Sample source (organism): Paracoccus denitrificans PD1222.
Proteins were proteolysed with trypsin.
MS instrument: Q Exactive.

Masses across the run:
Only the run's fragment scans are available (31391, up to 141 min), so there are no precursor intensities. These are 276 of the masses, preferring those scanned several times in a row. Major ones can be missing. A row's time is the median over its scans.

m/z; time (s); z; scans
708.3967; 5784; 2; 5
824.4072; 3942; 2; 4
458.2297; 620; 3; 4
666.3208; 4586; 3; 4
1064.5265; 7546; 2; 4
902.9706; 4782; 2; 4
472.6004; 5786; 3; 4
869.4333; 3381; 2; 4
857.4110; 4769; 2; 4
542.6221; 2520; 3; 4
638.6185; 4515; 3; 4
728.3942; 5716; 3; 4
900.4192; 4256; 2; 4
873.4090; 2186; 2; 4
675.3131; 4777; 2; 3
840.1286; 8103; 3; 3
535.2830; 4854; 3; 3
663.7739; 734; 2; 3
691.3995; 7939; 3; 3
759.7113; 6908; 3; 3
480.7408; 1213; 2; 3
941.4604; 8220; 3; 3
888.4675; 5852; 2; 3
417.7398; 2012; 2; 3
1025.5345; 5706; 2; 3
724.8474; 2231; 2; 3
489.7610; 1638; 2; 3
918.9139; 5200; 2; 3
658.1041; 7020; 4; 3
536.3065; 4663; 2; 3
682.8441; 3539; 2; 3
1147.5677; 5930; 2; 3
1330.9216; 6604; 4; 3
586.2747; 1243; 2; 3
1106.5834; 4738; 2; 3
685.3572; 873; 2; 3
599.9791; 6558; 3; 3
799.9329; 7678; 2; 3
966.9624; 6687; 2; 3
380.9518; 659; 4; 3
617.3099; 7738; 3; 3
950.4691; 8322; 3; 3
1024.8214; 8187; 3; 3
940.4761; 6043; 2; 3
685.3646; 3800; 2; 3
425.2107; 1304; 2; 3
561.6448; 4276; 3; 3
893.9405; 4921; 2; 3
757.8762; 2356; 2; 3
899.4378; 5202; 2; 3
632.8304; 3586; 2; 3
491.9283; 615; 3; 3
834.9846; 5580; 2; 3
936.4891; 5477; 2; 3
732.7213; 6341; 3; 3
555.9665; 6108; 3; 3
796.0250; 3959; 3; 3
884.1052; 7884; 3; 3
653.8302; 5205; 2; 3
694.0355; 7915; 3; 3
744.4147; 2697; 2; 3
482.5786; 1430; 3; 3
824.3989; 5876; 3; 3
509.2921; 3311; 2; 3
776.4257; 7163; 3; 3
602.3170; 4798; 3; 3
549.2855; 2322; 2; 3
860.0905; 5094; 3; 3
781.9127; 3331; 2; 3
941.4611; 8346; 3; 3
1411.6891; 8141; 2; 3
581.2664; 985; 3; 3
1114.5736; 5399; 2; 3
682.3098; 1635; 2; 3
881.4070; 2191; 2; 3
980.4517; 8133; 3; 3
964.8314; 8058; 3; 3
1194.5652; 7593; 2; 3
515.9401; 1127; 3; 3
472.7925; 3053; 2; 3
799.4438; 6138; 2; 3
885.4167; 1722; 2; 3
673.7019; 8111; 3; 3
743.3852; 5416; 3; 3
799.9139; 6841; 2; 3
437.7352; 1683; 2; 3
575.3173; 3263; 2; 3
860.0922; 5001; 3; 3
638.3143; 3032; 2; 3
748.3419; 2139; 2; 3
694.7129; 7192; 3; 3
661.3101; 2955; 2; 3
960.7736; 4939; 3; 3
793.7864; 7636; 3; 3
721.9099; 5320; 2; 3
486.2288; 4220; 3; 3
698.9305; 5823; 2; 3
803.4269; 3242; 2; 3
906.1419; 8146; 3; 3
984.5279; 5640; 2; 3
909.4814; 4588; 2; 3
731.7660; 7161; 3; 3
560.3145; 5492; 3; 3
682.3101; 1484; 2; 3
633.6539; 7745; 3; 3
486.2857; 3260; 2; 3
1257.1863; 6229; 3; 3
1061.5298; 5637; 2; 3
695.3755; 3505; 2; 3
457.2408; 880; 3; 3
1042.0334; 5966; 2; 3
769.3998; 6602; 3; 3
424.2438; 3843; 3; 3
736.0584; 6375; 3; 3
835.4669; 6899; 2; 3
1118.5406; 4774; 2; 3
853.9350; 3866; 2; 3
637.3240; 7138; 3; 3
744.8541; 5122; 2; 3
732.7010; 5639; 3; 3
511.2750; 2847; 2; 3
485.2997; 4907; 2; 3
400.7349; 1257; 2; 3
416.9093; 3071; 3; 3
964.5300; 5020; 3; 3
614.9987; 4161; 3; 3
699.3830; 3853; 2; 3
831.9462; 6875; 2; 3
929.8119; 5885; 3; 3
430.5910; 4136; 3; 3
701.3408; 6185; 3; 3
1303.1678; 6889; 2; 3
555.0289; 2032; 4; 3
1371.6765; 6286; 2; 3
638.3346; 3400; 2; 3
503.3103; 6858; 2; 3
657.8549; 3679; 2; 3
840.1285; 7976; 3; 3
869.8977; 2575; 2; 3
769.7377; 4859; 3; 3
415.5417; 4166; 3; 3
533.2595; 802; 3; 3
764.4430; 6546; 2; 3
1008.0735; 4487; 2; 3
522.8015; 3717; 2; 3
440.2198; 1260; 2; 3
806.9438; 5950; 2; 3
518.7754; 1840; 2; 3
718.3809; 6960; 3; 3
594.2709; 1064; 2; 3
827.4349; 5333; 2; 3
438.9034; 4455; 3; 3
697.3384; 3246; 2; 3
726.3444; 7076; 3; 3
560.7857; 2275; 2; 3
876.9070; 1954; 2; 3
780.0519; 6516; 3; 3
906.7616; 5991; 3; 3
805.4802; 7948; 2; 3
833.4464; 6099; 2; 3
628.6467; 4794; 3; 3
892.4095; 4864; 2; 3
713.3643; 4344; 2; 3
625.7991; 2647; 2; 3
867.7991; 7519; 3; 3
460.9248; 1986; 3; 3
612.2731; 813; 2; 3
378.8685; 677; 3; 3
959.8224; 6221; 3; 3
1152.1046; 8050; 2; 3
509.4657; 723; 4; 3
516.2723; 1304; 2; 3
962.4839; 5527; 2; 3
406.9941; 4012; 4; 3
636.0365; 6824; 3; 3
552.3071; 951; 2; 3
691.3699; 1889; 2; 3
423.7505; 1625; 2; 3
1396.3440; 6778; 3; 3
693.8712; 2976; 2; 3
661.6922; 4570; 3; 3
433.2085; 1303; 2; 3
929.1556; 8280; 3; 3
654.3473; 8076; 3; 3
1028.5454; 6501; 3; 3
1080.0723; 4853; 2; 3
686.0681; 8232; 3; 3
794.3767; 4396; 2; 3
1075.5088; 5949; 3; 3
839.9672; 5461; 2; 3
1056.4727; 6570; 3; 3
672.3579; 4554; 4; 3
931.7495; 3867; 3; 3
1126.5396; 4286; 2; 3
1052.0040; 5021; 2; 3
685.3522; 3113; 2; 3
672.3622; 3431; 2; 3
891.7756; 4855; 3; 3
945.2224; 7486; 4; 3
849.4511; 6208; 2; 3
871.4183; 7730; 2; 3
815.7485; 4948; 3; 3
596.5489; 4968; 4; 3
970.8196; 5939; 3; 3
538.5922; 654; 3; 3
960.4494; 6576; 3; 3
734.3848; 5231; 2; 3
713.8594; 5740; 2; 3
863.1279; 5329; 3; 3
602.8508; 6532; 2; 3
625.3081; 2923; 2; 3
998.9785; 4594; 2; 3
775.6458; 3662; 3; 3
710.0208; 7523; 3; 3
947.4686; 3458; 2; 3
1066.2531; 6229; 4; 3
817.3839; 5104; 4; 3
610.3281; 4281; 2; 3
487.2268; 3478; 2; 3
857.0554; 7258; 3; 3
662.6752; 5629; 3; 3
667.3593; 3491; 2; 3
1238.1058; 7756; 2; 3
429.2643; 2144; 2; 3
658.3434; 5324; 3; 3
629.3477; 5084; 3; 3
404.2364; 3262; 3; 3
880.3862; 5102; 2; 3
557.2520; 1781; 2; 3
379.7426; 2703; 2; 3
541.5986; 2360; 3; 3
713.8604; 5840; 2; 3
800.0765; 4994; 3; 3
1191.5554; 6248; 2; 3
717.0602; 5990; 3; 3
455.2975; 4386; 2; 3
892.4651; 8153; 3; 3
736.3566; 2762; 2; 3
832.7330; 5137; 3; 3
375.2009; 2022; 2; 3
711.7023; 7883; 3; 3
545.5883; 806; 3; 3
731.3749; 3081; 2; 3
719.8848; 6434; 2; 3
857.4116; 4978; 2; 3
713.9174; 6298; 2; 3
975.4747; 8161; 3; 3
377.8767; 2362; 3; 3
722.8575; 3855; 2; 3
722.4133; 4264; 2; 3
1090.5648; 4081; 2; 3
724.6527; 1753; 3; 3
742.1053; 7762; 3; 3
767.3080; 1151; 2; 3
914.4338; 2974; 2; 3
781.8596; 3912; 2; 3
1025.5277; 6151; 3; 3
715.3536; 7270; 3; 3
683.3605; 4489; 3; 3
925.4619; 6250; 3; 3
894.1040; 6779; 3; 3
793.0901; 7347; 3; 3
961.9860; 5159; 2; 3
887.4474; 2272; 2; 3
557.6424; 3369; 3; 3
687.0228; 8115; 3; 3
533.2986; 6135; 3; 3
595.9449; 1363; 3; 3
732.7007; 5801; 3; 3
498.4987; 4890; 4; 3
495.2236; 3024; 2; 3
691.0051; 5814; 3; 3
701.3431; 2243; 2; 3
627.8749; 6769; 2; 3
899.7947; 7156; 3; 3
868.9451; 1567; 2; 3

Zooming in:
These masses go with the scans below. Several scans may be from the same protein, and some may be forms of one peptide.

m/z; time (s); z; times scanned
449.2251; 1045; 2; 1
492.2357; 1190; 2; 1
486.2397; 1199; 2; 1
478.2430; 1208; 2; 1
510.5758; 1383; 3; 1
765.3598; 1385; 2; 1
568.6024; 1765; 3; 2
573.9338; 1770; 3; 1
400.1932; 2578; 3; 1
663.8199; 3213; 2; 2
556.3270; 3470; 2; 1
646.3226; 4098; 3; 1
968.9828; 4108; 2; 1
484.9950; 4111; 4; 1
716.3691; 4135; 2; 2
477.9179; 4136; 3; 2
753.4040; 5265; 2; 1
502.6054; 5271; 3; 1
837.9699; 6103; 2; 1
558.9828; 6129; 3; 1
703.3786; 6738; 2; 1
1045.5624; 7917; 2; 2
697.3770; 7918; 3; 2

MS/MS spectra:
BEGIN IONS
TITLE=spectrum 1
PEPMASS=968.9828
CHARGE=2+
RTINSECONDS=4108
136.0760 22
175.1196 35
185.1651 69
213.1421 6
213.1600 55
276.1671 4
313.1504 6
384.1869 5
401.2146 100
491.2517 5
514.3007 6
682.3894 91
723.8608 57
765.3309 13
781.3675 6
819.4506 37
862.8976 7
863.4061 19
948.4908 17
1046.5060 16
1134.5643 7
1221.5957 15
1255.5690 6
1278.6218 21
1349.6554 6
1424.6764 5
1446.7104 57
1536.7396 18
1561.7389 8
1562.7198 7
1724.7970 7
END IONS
Peak assignments: 136.0760 imm. Y, 175.1196 y1, 185.1651 a2, 213.1600 b2, 313.1504 int. PAGS, 384.1869 y3-NH3, 401.2146 y3, 491.2517 b4, 514.3007 y4, 682.3894 y6, 723.8608 y13^2, 781.3675 y14^2, 819.4506 y7, 862.8976 y15^2, 948.4908 y8, 1134.5643 y9, 1221.5957 y10, 1255.5690 b11, 1278.6218 y11, 1349.6554 y12, 1446.7104 y13, 1536.7396 b14, 1561.7389 y14, 1724.7970 y15
Best candidate: VIYDPAGSWEHPAIPER
Posterior probability: 0.99
From: Lipoprotein (Pden_0431, A1AZ51)

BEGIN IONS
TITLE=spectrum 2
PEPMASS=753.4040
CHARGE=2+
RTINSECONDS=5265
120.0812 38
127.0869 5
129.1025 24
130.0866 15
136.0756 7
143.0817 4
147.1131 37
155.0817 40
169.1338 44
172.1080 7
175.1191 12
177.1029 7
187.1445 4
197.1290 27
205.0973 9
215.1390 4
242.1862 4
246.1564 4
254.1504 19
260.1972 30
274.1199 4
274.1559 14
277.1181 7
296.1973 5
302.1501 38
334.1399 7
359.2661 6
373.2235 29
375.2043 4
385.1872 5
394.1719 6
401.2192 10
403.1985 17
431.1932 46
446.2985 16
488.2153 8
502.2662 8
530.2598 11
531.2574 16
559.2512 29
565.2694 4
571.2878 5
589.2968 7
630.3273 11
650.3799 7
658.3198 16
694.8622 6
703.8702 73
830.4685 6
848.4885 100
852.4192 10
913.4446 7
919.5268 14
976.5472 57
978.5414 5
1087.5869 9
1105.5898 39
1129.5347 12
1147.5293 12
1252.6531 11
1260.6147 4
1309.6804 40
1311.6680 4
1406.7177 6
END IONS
Peak assignments: 120.0812 imm. F, 127.0869 int. PG-CO, 129.1025 y1-H2O, 130.0866 y1-NH3, 147.1131 y1, 155.0817 int. PG, 169.1338 a2, 177.1029 int. GF-CO, 197.1290 b2, 205.0973 int. GF, 242.1862 y2-H2O, 254.1504 b3, 260.1972 y2, 277.1181 int. FE, 302.1501 int. PGF, 334.1399 int. GFE, 359.2661 y3, 373.2235 a4, 401.2192 b4, 403.1985 int. PTGF, 431.1932 int. PGFE, 446.2985 y4, 488.2153 int. PGFEG, 502.2662 a5, 530.2598 b5, 559.2512 int. PGFEGA, 589.2968 int. PTGFSV, 630.3273 a7, 658.3198 b7, 694.8622 y14-H2O^2, 703.8702 y14^2, 848.4885 y8, 913.4446 b10, 919.5268 y9, 976.5472 y10, 1087.5869 y11-H2O, 1105.5898 y11, 1129.5347 b12-H2O, 1252.6531 y12, 1309.6804 y13
Best candidate: VPGFEGAPTGFSVLK
Posterior probability: 0.99
From: Lipoprotein (Pden_0431, A1AZ51)

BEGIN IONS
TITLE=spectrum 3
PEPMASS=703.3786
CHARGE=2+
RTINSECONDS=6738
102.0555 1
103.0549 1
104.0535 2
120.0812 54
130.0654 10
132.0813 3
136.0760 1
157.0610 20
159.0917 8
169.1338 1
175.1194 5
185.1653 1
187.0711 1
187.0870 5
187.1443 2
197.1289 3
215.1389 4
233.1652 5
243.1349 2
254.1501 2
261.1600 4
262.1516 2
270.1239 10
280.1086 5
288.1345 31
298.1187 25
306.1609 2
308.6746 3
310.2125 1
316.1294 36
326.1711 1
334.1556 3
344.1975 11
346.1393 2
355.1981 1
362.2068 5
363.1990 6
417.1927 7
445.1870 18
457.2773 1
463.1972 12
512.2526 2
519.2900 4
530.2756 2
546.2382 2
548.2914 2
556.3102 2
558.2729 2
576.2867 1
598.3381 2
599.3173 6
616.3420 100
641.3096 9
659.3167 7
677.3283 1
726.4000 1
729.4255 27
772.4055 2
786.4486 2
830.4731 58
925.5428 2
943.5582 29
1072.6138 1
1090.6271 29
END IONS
Peak assignments: 102.0555 a1, 120.0812 imm. F, 159.0917 imm. W, 175.1194 y1, 187.1443 int. LT-CO, 197.1289 int. LT-H2O, 215.1389 int. LT, 233.1652 int. FL-CO, 254.1501 int. PGV, 261.1600 int. FL, 262.1516 y2, 288.1345 a2, 298.1187 b2-H2O, 306.1609 int. WF-CO, 308.6746 y6^2, 316.1294 b2, 334.1556 int. WF, 344.1975 int. FLT-H2O, 355.1981 int. PGVT, 362.2068 int. FLT, 363.1990 y3, 445.1870 b3-H2O, 463.1972 b3, 519.2900 y5, 548.2914 a4, 558.2729 b4-H2O, 576.2867 b4, 599.3173 y6-NH3, 616.3420 y6, 659.3167 b5-H2O, 677.3283 b5, 729.4255 y7, 772.4055 b6-H2O, 830.4731 y8, 925.5428 y9-H2O, 943.5582 y9, 1072.6138 y10-H2O, 1090.6271 y10
Best candidate: EWFLTLPGVTSR
Posterior probability: 0.99
From: Lipoprotein (Pden_0431, A1AZ51)

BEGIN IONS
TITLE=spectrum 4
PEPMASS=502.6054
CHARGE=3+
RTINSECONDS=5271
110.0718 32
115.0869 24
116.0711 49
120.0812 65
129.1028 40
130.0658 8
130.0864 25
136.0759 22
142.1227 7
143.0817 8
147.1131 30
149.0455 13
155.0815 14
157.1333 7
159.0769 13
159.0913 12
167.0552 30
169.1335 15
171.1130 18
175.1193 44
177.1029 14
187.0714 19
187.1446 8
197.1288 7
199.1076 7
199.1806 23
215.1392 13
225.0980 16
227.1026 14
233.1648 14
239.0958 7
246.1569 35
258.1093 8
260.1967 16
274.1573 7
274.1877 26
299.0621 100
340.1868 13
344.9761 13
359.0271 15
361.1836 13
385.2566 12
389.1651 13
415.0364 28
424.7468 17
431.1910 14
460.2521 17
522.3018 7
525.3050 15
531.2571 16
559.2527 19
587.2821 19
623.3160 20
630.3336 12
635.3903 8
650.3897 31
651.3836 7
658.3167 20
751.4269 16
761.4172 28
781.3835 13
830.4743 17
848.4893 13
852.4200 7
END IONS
The same neutral mass as scan 2, at another charge and at about the same time. Shared peaks include scan 2's b2, b7, y1, y2 and y8.
Peak assignments: 120.0812 imm. F, 129.1028 y1-H2O, 130.0864 y1-NH3, 147.1131 y1, 169.1335 a2, 197.1288 b2, 215.1392 y4-NH3^2, 258.1093 int. EGA, 260.1967 y2, 424.7468 y8^2, 431.1910 int. PGFE, 559.2527 int. PGFEGA, 587.2821 b6, 650.3897 y6, 658.3167 b7, 751.4269 y7, 830.4743 y8-H2O, 848.4893 y8
Best candidate: VPGFEGAPTGFSVLK
Posterior probability: 0.99
From: Lipoprotein (Pden_0431, A1AZ51)
Probable co-eluting peptide: LTVASAIASAYVDAR (3+, m/z 503.28): 175.1193 y1, 246.1569 y2, 361.1836 y3, 460.2521 y4, 623.3160 y5, 781.3835 y7, 852.4200 y8

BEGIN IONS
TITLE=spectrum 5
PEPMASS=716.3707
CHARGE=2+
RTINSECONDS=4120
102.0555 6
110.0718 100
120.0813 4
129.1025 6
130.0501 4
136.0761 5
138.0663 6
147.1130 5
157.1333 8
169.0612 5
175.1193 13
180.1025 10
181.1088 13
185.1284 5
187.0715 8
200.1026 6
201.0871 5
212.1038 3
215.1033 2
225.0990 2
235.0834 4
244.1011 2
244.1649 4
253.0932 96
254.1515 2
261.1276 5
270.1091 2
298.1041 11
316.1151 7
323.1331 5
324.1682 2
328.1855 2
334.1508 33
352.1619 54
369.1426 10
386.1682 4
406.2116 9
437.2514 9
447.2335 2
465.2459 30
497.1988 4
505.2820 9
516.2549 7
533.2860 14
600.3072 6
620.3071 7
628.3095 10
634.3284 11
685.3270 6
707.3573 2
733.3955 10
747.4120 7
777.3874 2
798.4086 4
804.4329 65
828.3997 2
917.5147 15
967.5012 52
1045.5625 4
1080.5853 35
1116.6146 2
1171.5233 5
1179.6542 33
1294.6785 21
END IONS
Peak assignments: 110.0718 imm. H, 120.0813 imm. F, 136.0761 imm. Y, 175.1193 y1, 212.1038 int. PN, 215.1033 int. DV, 225.0990 a2, 235.0834 b2-H2O, 253.0932 b2, 324.1682 a3, 328.1855 int. DVL, 334.1508 b3-H2O, 352.1619 b3, 437.2514 a4, 447.2335 b4-H2O, 465.2459 b4, 516.2549 y4-NH3, 533.2860 y4, 620.3071 b11-H2O^2, 628.3095 b5, 634.3284 y5, 685.3270 b6, 747.4120 y6, 798.4086 b7, 804.4329 y7, 967.5012 y8, 1080.5853 y9, 1179.6542 y10, 1294.6785 y11
Best candidate: HDVLYGITPNFR
Posterior probability: 0.99
From: Lipoprotein (Pden_0431, A1AZ51)
Probable co-eluting peptide: EGEAQLALDVC(cam)VK (2+, m/z 716.36): 147.1130 y1, 187.0715 b2, 316.1151 b3, 406.2116 y3, 505.2820 y4, 733.3955 y6, 917.5147 y8, 1116.6146 y10

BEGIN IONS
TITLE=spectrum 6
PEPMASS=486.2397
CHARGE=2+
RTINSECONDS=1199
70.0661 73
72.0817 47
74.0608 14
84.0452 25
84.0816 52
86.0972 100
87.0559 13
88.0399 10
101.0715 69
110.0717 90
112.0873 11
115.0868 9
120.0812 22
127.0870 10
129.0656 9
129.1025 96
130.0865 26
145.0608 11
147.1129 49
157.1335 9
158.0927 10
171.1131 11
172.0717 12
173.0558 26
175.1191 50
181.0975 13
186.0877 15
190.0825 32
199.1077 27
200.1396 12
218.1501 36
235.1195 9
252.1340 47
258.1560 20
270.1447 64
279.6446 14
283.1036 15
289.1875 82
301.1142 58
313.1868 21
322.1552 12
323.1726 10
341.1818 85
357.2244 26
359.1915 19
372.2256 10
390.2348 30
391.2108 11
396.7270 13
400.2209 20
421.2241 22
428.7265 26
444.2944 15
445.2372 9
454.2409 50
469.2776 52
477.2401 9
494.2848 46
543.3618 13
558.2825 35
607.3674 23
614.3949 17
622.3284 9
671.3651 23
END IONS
Peak assignments: 72.0817 imm. V, 84.0452 imm. Q-NH3, 86.0972 imm. L/I, 88.0399 a1, 101.0715 imm. Q, 110.0717 imm. H, 112.0873 imm. R-NH3, 145.0608 a2, 158.0927 y1-NH3, 173.0558 b2, 175.1191 y1, 258.1560 y2-CH4SO, 279.6446 y4^2, 283.1036 b3-H2O, 301.1142 b3, 322.1552 y2, 357.2244 y3-CH4SO, 396.7270 y7-CH4SO^2, 421.2241 y3, 428.7265 y7^2, 454.2409 p-CH4SO^2, 477.2401 p-H2O^2, 494.2848 y4-CH4SO, 558.2825 y4, 607.3674 y5-CH4SO, 671.3651 y5
Best candidate: DGQLHVM(ox)R
Posterior probability: 0.99
From: Lipoprotein (Pden_0431, A1AZ51)

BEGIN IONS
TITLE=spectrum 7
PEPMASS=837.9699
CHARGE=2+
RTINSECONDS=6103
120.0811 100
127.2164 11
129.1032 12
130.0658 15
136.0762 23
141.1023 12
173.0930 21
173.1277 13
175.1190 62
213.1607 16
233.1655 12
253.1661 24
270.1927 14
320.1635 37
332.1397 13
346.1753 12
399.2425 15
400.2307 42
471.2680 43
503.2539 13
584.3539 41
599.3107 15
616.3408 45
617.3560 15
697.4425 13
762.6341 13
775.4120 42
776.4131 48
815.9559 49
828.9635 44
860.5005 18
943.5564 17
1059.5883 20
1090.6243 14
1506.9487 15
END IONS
Compared with scan 3, this peptide measures about 269.18 Da heavier. The peaks in common include scan 3's y1, y6, y9 and y10.
Peak assignments: 120.0811 imm. F, 175.1190 y1, 253.1661 b2-NH3, 270.1927 b2, 346.1753 y3-NH3, 599.3107 y6-NH3, 616.3408 y6, 828.9635 p-H2O^2, 943.5564 y9, 1059.5883 b8, 1090.6243 y10
Best candidate: LREWFLTLPGVTSR
Posterior probability: 0.90
From: Lipoprotein (Pden_0431, A1AZ51)

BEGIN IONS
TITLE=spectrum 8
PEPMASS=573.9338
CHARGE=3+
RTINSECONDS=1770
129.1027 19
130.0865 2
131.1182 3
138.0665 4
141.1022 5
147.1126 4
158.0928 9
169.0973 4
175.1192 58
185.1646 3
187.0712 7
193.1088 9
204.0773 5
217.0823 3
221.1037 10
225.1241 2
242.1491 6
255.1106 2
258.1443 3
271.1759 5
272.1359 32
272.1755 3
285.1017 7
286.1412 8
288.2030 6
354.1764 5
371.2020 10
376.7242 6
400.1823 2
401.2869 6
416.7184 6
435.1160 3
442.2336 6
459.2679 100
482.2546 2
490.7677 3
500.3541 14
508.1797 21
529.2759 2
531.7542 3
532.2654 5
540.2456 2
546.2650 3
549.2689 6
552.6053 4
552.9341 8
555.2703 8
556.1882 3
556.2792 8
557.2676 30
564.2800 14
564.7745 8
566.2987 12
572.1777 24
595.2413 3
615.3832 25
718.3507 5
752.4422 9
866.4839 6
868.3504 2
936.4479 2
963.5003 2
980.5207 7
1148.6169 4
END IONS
Peak assignments: 158.0928 y1-NH3, 175.1192 y1, 221.1037 b2-CH4SO, 271.1759 y2-NH3, 285.1017 b2, 288.2030 y2, 376.7242 y6^2, 401.2869 y3, 435.1160 int. M(ox)DGD, 482.2546 y8-NH3^2, 490.7677 y8^2, 500.3541 y4, 508.1797 b5-CH4SO, 552.6053 p-CH4SO^3, 566.2987 y10-NH3^2, 572.1777 b5, 615.3832 y5, 718.3507 y13^2, 752.4422 y6, 866.4839 y7, 963.5003 y8-NH3, 980.5207 y8, 1148.6169 y10
Best candidate: HM(ox)DGDPANNHDVLLR
Posterior probability: 0.99
From: Lipoprotein (Pden_0431, A1AZ51)

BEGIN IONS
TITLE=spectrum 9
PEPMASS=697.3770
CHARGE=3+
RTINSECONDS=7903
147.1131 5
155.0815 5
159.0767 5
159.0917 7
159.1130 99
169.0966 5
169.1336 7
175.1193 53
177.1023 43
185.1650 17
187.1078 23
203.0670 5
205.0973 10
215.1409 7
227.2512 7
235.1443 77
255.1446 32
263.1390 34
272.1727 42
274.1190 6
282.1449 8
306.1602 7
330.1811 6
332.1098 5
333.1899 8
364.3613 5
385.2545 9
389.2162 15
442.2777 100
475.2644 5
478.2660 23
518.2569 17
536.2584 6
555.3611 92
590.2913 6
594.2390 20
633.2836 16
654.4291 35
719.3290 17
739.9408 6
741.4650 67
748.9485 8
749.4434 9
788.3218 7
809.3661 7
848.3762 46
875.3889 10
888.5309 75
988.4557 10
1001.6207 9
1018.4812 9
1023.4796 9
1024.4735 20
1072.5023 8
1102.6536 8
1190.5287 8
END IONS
Peak assignments: 159.1130 int. VS-CO, 169.0966 int. VS-H2O, 175.1193 y1, 187.1078 int. VS, 203.0670 int. SD, 215.1409 int. IT, 235.1443 a2, 255.1446 y2-NH3, 263.1390 b2, 272.1727 y2, 282.1449 int. PPS, 332.1098 int. SDE, 385.2545 y3, 442.2777 y4, 555.3611 y5, 594.2390 b5, 654.4291 y6, 739.9408 y14-H2O^2, 741.4650 y7, 748.9485 y14^2, 749.4434 y14^2+i, 875.3889 b8, 888.5309 y8, 988.4557 b9, 1001.6207 y9, 1102.6536 y10
Best candidate: YVSDEPPSITLFSVIGIPR
Posterior probability: 0.99
From: Lipoprotein (Pden_0431, A1AZ51)

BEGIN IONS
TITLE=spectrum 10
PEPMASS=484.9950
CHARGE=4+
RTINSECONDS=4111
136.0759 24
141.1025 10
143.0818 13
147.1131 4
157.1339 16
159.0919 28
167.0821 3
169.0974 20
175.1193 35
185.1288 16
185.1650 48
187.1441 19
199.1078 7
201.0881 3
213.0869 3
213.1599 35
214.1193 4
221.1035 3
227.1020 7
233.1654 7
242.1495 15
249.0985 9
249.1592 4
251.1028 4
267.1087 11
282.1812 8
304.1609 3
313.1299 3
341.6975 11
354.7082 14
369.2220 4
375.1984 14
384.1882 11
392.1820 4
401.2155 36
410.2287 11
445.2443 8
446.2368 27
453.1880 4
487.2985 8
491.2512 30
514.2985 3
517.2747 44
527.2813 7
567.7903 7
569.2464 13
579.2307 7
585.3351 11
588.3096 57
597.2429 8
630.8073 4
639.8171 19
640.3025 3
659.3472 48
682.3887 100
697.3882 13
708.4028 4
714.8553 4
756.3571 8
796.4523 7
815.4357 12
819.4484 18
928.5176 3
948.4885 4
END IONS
Same neutral mass as scan 1, in a different charge state and at about the same time. The peaks in common include that scan's b2, b4, y1, y3, y4, y6, y7 and y8.
Peak assignments: 136.0759 imm. Y, 141.1025 int. PA-CO, 159.0919 imm. W, 169.0974 int. PA, 175.1193 y1, 185.1650 a2, 199.1078 int. PE-CO, 213.0869 int. DP, 213.1599 b2, 227.1020 int. PE, 249.0985 int. EH-H2O, 267.1087 int. EH, 282.1812 int. PAI, 304.1609 y2, 341.6975 y6^2, 384.1882 y3-NH3, 392.1820 int. IYD, 401.2155 y3, 410.2287 y7^2, 453.1880 int. WEH, 491.2512 b4, 514.2985 y4, 567.7903 y9^2, 585.3351 y5, 588.3096 b5, 630.8073 y11-H2O^2, 639.8171 y11^2, 659.3472 b6, 682.3887 y6, 714.8553 y13-H2O^2, 819.4484 y7, 948.4885 y8
Best candidate: VIYDPAGSWEHPAIPER
Posterior probability: 0.99
From: Lipoprotein (Pden_0431, A1AZ51)
Probable co-eluting peptide: LAAAAELGVAAAAAER (3+, m/z 485.60): 185.1288 b2, 375.1984 y3, 446.2368 y4, 517.2747 y5, 527.2813 b6, 697.3882 b8, 796.4523 b9, 815.4357 y9, 928.5176 y10

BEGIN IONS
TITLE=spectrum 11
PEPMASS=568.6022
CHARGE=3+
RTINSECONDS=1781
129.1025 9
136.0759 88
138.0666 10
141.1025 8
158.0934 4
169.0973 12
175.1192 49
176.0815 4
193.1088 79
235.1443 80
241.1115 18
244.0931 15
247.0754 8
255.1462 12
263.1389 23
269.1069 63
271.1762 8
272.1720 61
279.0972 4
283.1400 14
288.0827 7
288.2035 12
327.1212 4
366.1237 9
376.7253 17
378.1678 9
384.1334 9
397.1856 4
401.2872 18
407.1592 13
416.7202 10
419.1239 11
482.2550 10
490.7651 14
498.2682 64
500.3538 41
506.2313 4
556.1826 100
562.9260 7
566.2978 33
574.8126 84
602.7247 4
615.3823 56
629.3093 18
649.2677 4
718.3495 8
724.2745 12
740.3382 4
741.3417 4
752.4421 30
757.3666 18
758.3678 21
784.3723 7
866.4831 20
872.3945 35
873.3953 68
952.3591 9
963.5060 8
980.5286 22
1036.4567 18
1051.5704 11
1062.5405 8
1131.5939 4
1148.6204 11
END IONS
Relative to scan 8, this peptide measures about 15.99 Da lighter. Recurring here: scan 8's y5, y6, y6^2, y7, y8, y8^2, y10 and y13^2. Moved by the same mass: scan 8's b2 to 269.1069, b5 to 556.1826.
Peak assignments: 141.1025 int. PA-CO, 158.0934 y1-NH3, 169.0973 int. PA, 175.1192 y1, 241.1115 a2, 247.0754 int. MD, 269.1069 b2, 271.1762 y2-NH3, 283.1400 int. PAN, 288.0827 int. DGD, 288.2035 y2, 327.1212 b6^2, 366.1237 b3-H2O, 376.7253 y6^2, 384.1334 b3, 397.1856 int. PANN, 401.2872 y3, 419.1239 int. MDGD, 482.2550 y8-NH3^2, 490.7651 y8^2, 500.3538 y4, 556.1826 b5, 562.9260 p-NH3^3, 566.2978 y10-NH3^2, 574.8126 y10^2, 602.7247 b11^2, 615.3823 y5, 649.2677 int. PANNHD, 718.3495 y13^2, 724.2745 b7, 752.4421 y6, 866.4831 y7, 952.3591 b9, 963.5060 y8-NH3, 980.5286 y8, 1051.5704 y9, 1131.5939 y10-NH3, 1148.6204 y10
Best candidate: HMDGDPANNHDVLLR
Posterior probability: 0.99
From: Lipoprotein (Pden_0431, A1AZ51)

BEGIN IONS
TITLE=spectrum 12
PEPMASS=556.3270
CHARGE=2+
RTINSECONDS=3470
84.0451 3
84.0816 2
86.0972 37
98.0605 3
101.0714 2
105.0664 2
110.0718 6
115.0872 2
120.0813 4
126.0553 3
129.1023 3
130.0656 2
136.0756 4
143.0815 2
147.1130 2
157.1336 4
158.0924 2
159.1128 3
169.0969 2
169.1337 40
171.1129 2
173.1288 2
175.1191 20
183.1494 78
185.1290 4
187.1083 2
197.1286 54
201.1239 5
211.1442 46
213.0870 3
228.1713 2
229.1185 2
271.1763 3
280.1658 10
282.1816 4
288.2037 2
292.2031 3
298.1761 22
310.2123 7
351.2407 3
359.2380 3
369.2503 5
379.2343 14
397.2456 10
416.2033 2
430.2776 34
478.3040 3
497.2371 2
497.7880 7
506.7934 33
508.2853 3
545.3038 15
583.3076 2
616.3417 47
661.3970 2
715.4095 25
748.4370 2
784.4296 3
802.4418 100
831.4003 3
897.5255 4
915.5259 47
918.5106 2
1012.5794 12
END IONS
Peak assignments: 86.0972 imm. L/I, 115.0872 int. AA-CO, 143.0815 int. AA, 157.1336 int. AI-CO, 158.0924 y1-NH3, 159.1128 int. SV-CO, 169.0969 int. SV-H2O, 169.1337 a2, 171.1129 int. VA, 173.1288 int. LS-CO, 175.1191 y1, 183.1494 int. PL-CO, 185.1290 int. AI, 187.1083 int. SV, 197.1286 b2, 201.1239 int. LS, 211.1442 int. PL, 271.1763 y2-NH3, 280.1658 int. PLS-H2O, 288.2037 y2, 292.2031 b3-H2O, 298.1761 int. PLS, 310.2123 b3, 359.2380 y3, 369.2503 a4, 379.2343 b4-H2O, 397.2456 b4, 430.2776 y4, 478.3040 b5-H2O, 497.7880 y10-H2O^2, 506.7934 y10^2, 545.3038 y5, 583.3076 int. PLSVAD, 616.3417 y6, 715.4095 y7, 784.4296 y8-H2O, 802.4418 y8, 915.5259 y9, 1012.5794 y10
Best candidate: VPLSVADAAIR
Posterior probability: 0.99
From: Lipoprotein (Pden_0431, A1AZ51)

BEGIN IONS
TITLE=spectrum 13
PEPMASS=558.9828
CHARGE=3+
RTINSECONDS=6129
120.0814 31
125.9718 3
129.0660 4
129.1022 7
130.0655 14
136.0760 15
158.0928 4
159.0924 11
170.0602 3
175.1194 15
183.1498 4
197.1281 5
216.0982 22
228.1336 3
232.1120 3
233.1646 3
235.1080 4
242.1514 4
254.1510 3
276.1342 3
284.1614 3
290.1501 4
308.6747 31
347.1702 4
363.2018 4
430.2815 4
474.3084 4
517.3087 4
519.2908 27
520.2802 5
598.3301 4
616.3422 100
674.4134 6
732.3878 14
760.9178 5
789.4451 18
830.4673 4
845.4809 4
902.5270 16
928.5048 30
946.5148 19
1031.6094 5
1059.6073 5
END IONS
Same neutral mass as scan 7, at another charge and at about the same time. Shared peaks include that scan's b8, y1 and y6.
Peak assignments: 120.0814 imm. F, 158.0928 y1-NH3, 159.0924 imm. W, 175.1194 y1, 254.1510 int. PGV, 308.6747 y6^2, 363.2018 y3, 519.2908 y5, 598.3301 y6-H2O, 616.3422 y6, 732.3878 b5, 830.4673 y8, 845.4809 b6, 928.5048 b7-H2O, 946.5148 b7, 1031.6094 a8, 1059.6073 b8
Best candidate: LREWFLTLPGVTSR
Posterior probability: 0.99
From: Lipoprotein (Pden_0431, A1AZ51)

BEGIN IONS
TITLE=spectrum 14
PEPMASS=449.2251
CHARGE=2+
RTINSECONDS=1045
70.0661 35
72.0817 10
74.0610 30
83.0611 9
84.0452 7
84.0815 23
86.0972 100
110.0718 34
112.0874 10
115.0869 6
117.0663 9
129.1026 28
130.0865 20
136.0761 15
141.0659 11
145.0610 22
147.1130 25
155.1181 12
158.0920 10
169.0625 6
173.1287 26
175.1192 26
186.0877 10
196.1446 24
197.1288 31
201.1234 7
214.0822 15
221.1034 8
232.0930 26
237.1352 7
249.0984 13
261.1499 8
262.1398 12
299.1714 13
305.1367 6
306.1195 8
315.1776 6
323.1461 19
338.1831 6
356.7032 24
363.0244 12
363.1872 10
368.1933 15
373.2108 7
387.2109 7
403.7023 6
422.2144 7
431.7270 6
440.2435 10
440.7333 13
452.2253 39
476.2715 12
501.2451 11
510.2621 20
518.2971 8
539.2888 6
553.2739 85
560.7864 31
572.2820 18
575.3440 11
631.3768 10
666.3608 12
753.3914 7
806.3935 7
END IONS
Peak assignments: 74.0610 imm. T, 86.0972 imm. L/I, 112.0874 imm. R-NH3, 117.0663 a2, 136.0761 imm. Y, 145.0610 b2, 158.0920 y1-NH3, 175.1192 y1, 214.0822 b3-H2O, 232.0930 b3, 368.1933 y7-H2O^2, 452.2253 y4, 553.2739 y5, 666.3608 y6, 753.3914 y7
Best candidate: SGSITGYGR
Posterior probability: 0.99
From: Lipoprotein (Pden_0431, A1AZ51)

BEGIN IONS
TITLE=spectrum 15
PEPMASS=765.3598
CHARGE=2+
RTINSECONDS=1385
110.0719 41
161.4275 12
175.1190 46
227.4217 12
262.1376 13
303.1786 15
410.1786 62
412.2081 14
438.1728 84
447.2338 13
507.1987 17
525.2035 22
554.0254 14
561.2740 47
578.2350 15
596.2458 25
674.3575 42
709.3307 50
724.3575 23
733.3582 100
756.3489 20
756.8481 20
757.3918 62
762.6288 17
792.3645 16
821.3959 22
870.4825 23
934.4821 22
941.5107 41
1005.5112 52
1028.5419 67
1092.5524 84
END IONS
Peak assignments: 110.0719 imm. H, 175.1190 y1, 303.1786 y2, 410.1786 a5, 438.1728 b5, 447.2338 y4, 507.1987 b6-H2O, 525.2035 b6, 561.2740 y5, 578.2350 b7-H2O, 596.2458 b7, 674.3575 y6, 709.3307 b8, 733.3582 p-CH4SO^2, 756.3489 p-H2O^2, 756.8481 p-NH3^2, 792.3645 b9-CH4SO, 821.3959 y7, 870.4825 y8-CH4SO, 934.4821 y8, 1005.5112 y9, 1092.5524 y10
Best candidate: GEGGHSALM(ox)INGSQR
Posterior probability: 0.99
From: Lipoprotein (Pden_0431, A1AZ51)

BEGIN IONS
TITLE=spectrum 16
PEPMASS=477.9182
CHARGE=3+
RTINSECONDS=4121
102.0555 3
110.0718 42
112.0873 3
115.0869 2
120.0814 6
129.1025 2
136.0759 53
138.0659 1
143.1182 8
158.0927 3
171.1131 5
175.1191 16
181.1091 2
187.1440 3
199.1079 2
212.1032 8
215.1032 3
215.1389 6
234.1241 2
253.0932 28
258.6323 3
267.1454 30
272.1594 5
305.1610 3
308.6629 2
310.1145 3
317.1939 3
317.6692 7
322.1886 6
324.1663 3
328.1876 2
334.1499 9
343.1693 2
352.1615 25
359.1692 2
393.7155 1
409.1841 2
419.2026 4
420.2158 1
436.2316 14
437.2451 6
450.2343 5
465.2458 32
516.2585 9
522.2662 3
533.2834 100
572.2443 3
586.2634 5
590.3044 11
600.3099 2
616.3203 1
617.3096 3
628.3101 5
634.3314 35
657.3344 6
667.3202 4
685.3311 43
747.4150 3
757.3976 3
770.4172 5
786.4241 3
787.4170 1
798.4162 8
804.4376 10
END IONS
The same neutral mass as scan 5, at another charge and at about the same time. The peaks in common include scan 5's b5, b6, b7, y1, y4, y5, y6 and y7.
Peak assignments: 110.0718 imm. H, 112.0873 imm. R-NH3, 120.0814 imm. F, 136.0759 imm. Y, 143.1182 int. GI-CO, 158.0927 y1-NH3, 171.1131 int. GI, 175.1191 y1, 187.1440 int. IT-CO, 199.1079 int. TP, 212.1032 int. PN, 215.1032 int. DV, 215.1389 int. IT, 253.0932 b2, 258.6323 y4-NH3^2, 267.1454 y4^2, 272.1594 int. GIT, 305.1610 y2-NH3, 308.6629 y5-H2O^2, 317.6692 y5^2, 322.1886 y2, 324.1663 a3, 328.1876 int. DVL, 334.1499 b3-H2O, 343.1693 b6^2, 352.1615 b3, 359.1692 int. PNF, 393.7155 y7-H2O^2, 419.2026 y3-NH3, 436.2316 y3, 450.2343 b8^2, 465.2458 b4, 516.2585 y4-NH3, 533.2834 y4, 616.3203 y5-H2O, 617.3096 y5-NH3, 628.3101 b5, 634.3314 y5, 657.3344 a6, 667.3202 b6-H2O, 685.3311 b6, 747.4150 y6, 770.4172 a7, 786.4241 y7-H2O, 787.4170 y7-NH3, 798.4162 b7, 804.4376 y7
Best candidate: HDVLYGITPNFR
Posterior probability: 0.99
From: Lipoprotein (Pden_0431, A1AZ51)

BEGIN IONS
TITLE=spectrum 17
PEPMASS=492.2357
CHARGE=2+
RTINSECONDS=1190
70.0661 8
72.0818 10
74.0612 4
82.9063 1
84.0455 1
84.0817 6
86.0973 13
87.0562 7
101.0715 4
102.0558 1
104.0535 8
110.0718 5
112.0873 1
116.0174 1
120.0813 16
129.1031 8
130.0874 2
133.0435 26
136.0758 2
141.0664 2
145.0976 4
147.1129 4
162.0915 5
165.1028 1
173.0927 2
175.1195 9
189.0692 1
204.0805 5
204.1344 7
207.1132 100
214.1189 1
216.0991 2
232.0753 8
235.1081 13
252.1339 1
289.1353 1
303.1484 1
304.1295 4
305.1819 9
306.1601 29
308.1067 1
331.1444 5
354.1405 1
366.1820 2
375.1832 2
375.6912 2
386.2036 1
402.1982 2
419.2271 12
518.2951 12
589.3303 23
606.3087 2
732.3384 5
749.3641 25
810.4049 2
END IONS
Peak assignments: 72.0818 imm. V, 74.0612 imm. T, 84.0817 imm. K-NH3, 87.0562 imm. N, 120.0813 imm. F, 129.1031 y1-H2O, 130.0874 y1-NH3, 133.0435 imm. C(cam), 147.1129 y1, 204.0805 int. C(cam)A-CO, 204.1344 y2, 207.1132 a2, 214.1189 int. VN, 216.0991 int. NT, 232.0753 int. C(cam)A, 235.1081 b2, 305.1819 y3, 308.1067 int. FC(cam), 331.1444 int. C(cam)AV, 366.1820 y7-H2O^2, 375.1832 y7^2, 386.2036 int. AVNT, 402.1982 y4-NH3, 419.2271 y4, 518.2951 y5, 589.3303 y6, 732.3384 y7-NH3, 749.3641 y7
Best candidate: SFC(cam)AVNTGK
Posterior probability: 0.99
From: Lipoprotein (Pden_0431, A1AZ51)

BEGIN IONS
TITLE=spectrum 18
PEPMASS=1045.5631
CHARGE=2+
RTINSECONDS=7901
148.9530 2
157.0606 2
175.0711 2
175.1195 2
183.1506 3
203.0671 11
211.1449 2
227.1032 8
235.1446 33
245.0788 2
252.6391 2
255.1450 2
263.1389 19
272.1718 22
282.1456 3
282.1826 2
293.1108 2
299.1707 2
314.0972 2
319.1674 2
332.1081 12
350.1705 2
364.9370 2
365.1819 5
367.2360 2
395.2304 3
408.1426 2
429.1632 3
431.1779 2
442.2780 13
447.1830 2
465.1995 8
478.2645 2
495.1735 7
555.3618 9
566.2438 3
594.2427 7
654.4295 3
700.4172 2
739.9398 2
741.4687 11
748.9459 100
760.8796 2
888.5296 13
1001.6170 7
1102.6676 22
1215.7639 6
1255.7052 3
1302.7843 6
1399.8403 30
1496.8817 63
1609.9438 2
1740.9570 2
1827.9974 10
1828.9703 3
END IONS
Same neutral mass as scan 9, at another charge and at about the same time. Shared peaks include that scan's y4, y5, y6, y7, y8, y9, y10 and y14^2.
Peak assignments: 175.0711 int. SD-CO, 175.1195 y1, 183.1506 int. IP-CO, 203.0671 int. SD, 211.1449 int. IP, 227.1032 int. EP, 235.1446 a2, 245.0788 int. DE, 255.1450 y2-NH3, 263.1389 b2, 272.1718 y2, 282.1456 int. PPS, 314.0972 int. SDE-H2O, 332.1081 int. SDE, 350.1705 b3, 395.2304 int. PPSI, 429.1632 int. SDEP, 431.1779 int. VSDE, 442.2780 y4, 447.1830 b4-H2O, 465.1995 b4, 555.3618 y5, 566.2438 a5, 594.2427 b5, 654.4295 y6, 700.4172 y13^2, 739.9398 y14-H2O^2, 741.4687 y7, 748.9459 y14^2, 888.5296 y8, 1001.6170 y9, 1102.6676 y10, 1215.7639 y11, 1302.7843 y12, 1399.8403 y13, 1496.8817 y14, 1740.9570 y16, 1827.9974 y17
Best candidate: YVSDEPPSITLFSVIGIPR
Posterior probability: 0.99
From: Lipoprotein (Pden_0431, A1AZ51)

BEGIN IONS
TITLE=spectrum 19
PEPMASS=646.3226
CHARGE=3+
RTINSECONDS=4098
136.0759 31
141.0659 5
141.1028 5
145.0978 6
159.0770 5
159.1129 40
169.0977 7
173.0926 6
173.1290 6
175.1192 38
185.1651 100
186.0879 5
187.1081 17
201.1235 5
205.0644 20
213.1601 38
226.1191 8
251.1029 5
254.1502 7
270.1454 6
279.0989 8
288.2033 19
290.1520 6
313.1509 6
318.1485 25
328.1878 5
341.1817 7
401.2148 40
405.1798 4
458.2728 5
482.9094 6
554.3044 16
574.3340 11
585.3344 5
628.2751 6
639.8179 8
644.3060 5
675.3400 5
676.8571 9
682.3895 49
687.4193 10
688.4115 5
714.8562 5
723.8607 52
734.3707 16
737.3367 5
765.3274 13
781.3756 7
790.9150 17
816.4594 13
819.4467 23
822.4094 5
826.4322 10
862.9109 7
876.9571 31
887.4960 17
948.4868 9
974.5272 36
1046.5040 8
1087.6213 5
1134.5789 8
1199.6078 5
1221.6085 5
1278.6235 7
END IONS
The same neutral mass as scan 10, in a different charge state and at about the same time. The peaks in common include that scan's b2, y1, y3, y5, y6, y7, y8 and y11^2.
Peak assignments: 136.0759 imm. Y, 141.1028 int. PA-CO, 169.0977 int. PA, 175.1192 y1, 185.1651 a2, 213.1601 b2, 226.1191 int. PAG, 251.1029 int. YD-CO, 279.0989 int. YD, 313.1509 int. PAGS, 401.2148 y3, 585.3344 y5, 628.2751 int. PAGSWE, 639.8179 y11^2, 675.3400 y12^2, 682.3895 y6, 714.8562 y13-H2O^2, 723.8607 y13^2, 781.3756 y14^2, 819.4467 y7, 862.9109 y15^2, 948.4868 y8, 1134.5789 y9, 1221.6085 y10, 1278.6235 y11
Best candidate: VIYDPAGSWEHPAIPER
Posterior probability: 0.99
From: Lipoprotein (Pden_0431, A1AZ51)
Probable co-eluting peptide: M(ox)GLSAELANTLR (2+, m/z 646.34): 205.0644 b2, 288.2033 y2, 318.1485 b3, 405.1798 b4, 574.3340 y5, 687.4193 y6, 816.4594 y7, 887.4960 y8, 974.5272 y9

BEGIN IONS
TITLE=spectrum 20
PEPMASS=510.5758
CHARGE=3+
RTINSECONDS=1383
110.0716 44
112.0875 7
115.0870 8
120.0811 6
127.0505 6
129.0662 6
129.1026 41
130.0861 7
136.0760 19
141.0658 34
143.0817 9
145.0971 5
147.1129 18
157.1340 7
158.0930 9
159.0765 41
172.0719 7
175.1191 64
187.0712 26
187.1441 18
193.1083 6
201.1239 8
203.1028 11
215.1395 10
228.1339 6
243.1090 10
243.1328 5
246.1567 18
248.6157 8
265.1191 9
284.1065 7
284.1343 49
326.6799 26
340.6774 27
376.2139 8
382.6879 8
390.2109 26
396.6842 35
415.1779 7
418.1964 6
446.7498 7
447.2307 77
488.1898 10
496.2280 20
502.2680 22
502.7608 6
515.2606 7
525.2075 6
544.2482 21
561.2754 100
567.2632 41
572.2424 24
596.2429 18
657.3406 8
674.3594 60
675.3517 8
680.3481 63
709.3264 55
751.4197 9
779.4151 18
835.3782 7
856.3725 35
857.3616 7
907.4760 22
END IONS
Same neutral mass as scan 15, at another charge and at about the same time. The peaks in common include scan 15's b6, b7, b8, y1, y4, y5 and y6.
Peak assignments: 110.0716 imm. H, 112.0875 imm. R-NH3, 158.0930 y1-NH3, 159.0765 a2, 172.0719 int. NG, 175.1191 y1, 187.0712 b2, 228.1339 int. IN, 390.2109 y3, 447.2307 y4, 525.2075 b6, 544.2482 y5-NH3, 561.2754 y5, 596.2429 b7, 657.3406 y6-NH3, 674.3594 y6, 709.3264 b8, 856.3725 b9
Best candidate: GEGGHSALM(ox)INGSQR
Posterior probability: 0.99
From: Lipoprotein (Pden_0431, A1AZ51)

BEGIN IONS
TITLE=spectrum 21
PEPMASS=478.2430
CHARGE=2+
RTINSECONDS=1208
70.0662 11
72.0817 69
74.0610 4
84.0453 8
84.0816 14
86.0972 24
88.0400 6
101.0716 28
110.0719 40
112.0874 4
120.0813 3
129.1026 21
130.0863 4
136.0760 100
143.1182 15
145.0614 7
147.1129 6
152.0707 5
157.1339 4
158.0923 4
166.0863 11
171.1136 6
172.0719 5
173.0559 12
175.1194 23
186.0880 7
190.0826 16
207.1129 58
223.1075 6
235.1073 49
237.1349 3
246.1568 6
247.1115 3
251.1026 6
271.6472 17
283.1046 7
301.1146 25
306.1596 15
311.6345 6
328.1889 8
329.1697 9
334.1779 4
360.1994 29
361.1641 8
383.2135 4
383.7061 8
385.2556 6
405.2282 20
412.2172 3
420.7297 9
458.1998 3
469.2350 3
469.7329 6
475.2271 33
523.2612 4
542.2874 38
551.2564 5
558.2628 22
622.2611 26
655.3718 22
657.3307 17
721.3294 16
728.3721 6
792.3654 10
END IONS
Compared with scan 6, this peptide measures about 15.99 Da lighter. Shared peaks include scan 6's b2, b3 and y1. Moved by the same mass, divided by the ion's charge: scan 6's y2 to 306.1596, y3 to 405.2282, y4 to 542.2874, y4^2 to 271.6472, y5 to 655.3718.
Peak assignments: 72.0817 imm. V, 84.0453 imm. Q-NH3, 86.0972 imm. L/I, 88.0400 a1, 101.0716 imm. Q, 110.0719 imm. H, 112.0874 imm. R-NH3, 145.0614 a2, 158.0923 y1-NH3, 173.0559 b2, 175.1194 y1, 271.6472 y4^2, 283.1046 b3-H2O, 301.1146 b3, 306.1596 y2, 328.1889 y5^2, 383.7061 y6-NH3^2, 405.2282 y3, 412.2172 y7-NH3^2, 420.7297 y7^2, 469.2350 p-H2O^2, 469.7329 p-NH3^2, 523.2612 a5, 542.2874 y4, 551.2564 b5, 655.3718 y5
Best candidate: DGQLHVMR
Posterior probability: 0.99
From: Lipoprotein (Pden_0431, A1AZ51)
Probable co-eluting peptide: YAVM(ox)DNAR (2+, m/z 478.22): 235.1073 b2, 246.1568 y2, 334.1779 b3, 360.1994 y3, 475.2271 y4, 622.2611 y5, 721.3294 y6, 792.3654 y7

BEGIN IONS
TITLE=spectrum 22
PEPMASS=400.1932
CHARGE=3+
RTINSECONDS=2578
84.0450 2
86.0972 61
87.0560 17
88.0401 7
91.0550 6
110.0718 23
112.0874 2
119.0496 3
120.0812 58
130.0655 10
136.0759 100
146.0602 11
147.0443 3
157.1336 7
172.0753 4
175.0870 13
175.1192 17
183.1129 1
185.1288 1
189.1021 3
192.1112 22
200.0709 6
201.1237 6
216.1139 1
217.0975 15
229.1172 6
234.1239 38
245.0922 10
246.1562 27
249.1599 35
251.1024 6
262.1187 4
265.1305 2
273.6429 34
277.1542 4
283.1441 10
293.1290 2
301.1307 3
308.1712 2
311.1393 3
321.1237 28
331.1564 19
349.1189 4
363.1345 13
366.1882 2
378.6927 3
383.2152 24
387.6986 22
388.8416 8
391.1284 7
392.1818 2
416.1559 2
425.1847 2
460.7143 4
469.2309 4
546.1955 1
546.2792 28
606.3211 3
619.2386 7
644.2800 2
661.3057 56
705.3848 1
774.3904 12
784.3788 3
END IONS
Peak assignments: 86.0972 imm. L/I, 87.0560 a1, 88.0401 imm. D, 110.0718 imm. H, 112.0874 imm. R-NH3, 120.0812 imm. F, 136.0759 imm. Y, 175.1192 y1, 192.1112 y3^2, 201.1237 int. ID-CO, 229.1172 int. ID, 234.1239 a2, 245.0922 b2-NH3, 246.1562 y2, 249.1599 int. YI-CO, 262.1187 b2, 265.1305 y4-NH3^2, 273.6429 y4^2, 277.1542 int. YI, 283.1441 int. FY-CO, 301.1307 int. YH, 311.1393 int. FY, 331.1564 y5^2, 366.1882 y3-NH3, 378.6927 y6-H2O^2, 383.2152 y3, 387.6986 y6^2, 392.1818 int. YID, 416.1559 int. DYH, 425.1847 b3, 460.7143 y7-NH3^2, 469.2309 y7^2, 546.2792 y4, 644.2800 y5-NH3, 661.3057 y5, 774.3904 y6
Best candidate: NFYIDYHAR
Posterior probability: 0.99
From: Lipoprotein (Pden_0431, A1AZ51)

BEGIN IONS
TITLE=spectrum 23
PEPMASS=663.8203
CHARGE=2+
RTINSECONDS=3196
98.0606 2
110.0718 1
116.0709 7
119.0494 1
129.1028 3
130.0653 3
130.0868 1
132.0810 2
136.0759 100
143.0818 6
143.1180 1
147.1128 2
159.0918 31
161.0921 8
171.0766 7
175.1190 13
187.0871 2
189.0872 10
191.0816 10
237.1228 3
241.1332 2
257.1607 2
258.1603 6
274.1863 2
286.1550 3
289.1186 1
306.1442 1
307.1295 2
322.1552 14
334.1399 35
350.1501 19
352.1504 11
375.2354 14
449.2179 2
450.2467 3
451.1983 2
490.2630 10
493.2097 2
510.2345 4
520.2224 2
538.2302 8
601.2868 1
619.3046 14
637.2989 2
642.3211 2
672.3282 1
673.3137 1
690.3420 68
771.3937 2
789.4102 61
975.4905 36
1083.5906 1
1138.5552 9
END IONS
Peak assignments: 136.0759 imm. Y, 159.0918 imm. W, 161.0921 a2, 171.0766 b2-H2O, 175.1190 y1, 189.0872 b2, 257.1607 y2-NH3, 258.1603 int. WV-CO, 274.1863 y2, 286.1550 int. WV, 322.1552 int. YW-CO, 334.1399 b3-H2O, 350.1501 int. YW, 352.1504 b3, 375.2354 y3, 449.2179 int. YWV, 451.1983 int. TYW, 490.2630 y4, 510.2345 a4, 520.2224 b4-H2O, 538.2302 b4, 619.3046 y5, 637.2989 b5, 672.3282 y6-H2O, 673.3137 y6-NH3, 690.3420 y6, 771.3937 y7-H2O, 789.4102 y7, 975.4905 y8, 1138.5552 y9
Best candidate: STYWVAEDTVR
Posterior probability: 0.99
From: Lipoprotein (Pden_0431, A1AZ51)

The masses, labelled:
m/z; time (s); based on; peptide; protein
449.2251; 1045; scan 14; SGSITGYGR; Lipoprotein (A1AZ51)
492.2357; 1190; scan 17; SFC(cam)AVNTGK; Lipoprotein (A1AZ51)
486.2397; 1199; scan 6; DGQLHVM(ox)R; Lipoprotein (A1AZ51)
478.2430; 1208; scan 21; DGQLHVMR; Lipoprotein (A1AZ51)
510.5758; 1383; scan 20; GEGGHSALM(ox)INGSQR; Lipoprotein (A1AZ51)
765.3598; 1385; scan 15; GEGGHSALM(ox)INGSQR; Lipoprotein (A1AZ51)
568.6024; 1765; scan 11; HMDGDPANNHDVLLR; Lipoprotein (A1AZ51)
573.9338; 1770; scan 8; HM(ox)DGDPANNHDVLLR; Lipoprotein (A1AZ51)
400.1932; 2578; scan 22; NFYIDYHAR; Lipoprotein (A1AZ51)
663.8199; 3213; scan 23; STYWVAEDTVR; Lipoprotein (A1AZ51)
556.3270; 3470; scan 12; VPLSVADAAIR; Lipoprotein (A1AZ51)
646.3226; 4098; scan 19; VIYDPAGSWEHPAIPER; Lipoprotein (A1AZ51)
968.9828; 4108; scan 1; VIYDPAGSWEHPAIPER; Lipoprotein (A1AZ51)
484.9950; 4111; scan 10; VIYDPAGSWEHPAIPER; Lipoprotein (A1AZ51)
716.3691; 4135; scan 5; HDVLYGITPNFR; Lipoprotein (A1AZ51)
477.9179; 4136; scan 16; HDVLYGITPNFR; Lipoprotein (A1AZ51)
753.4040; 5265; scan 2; VPGFEGAPTGFSVLK; Lipoprotein (A1AZ51)
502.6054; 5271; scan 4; VPGFEGAPTGFSVLK; Lipoprotein (A1AZ51)
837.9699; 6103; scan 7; LREWFLTLPGVTSR; Lipoprotein (A1AZ51)
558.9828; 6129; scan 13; LREWFLTLPGVTSR; Lipoprotein (A1AZ51)
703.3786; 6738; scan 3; EWFLTLPGVTSR; Lipoprotein (A1AZ51)
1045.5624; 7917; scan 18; YVSDEPPSITLFSVIGIPR; Lipoprotein (A1AZ51)
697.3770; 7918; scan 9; YVSDEPPSITLFSVIGIPR; Lipoprotein (A1AZ51)

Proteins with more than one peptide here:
- Scans 1, 2, 3, 4, 5, 6, 7, 8, 9, 10, 11, 12, 13, 14, 15, 16, 17, 18, 19, 20, 21, 22 and 23: 14 peptides of Lipoprotein (Pden_0431, A1AZ51). These scans cover residues 35-128, 139-147, 152-180, 182-196 and 199-215 of its 215 residues.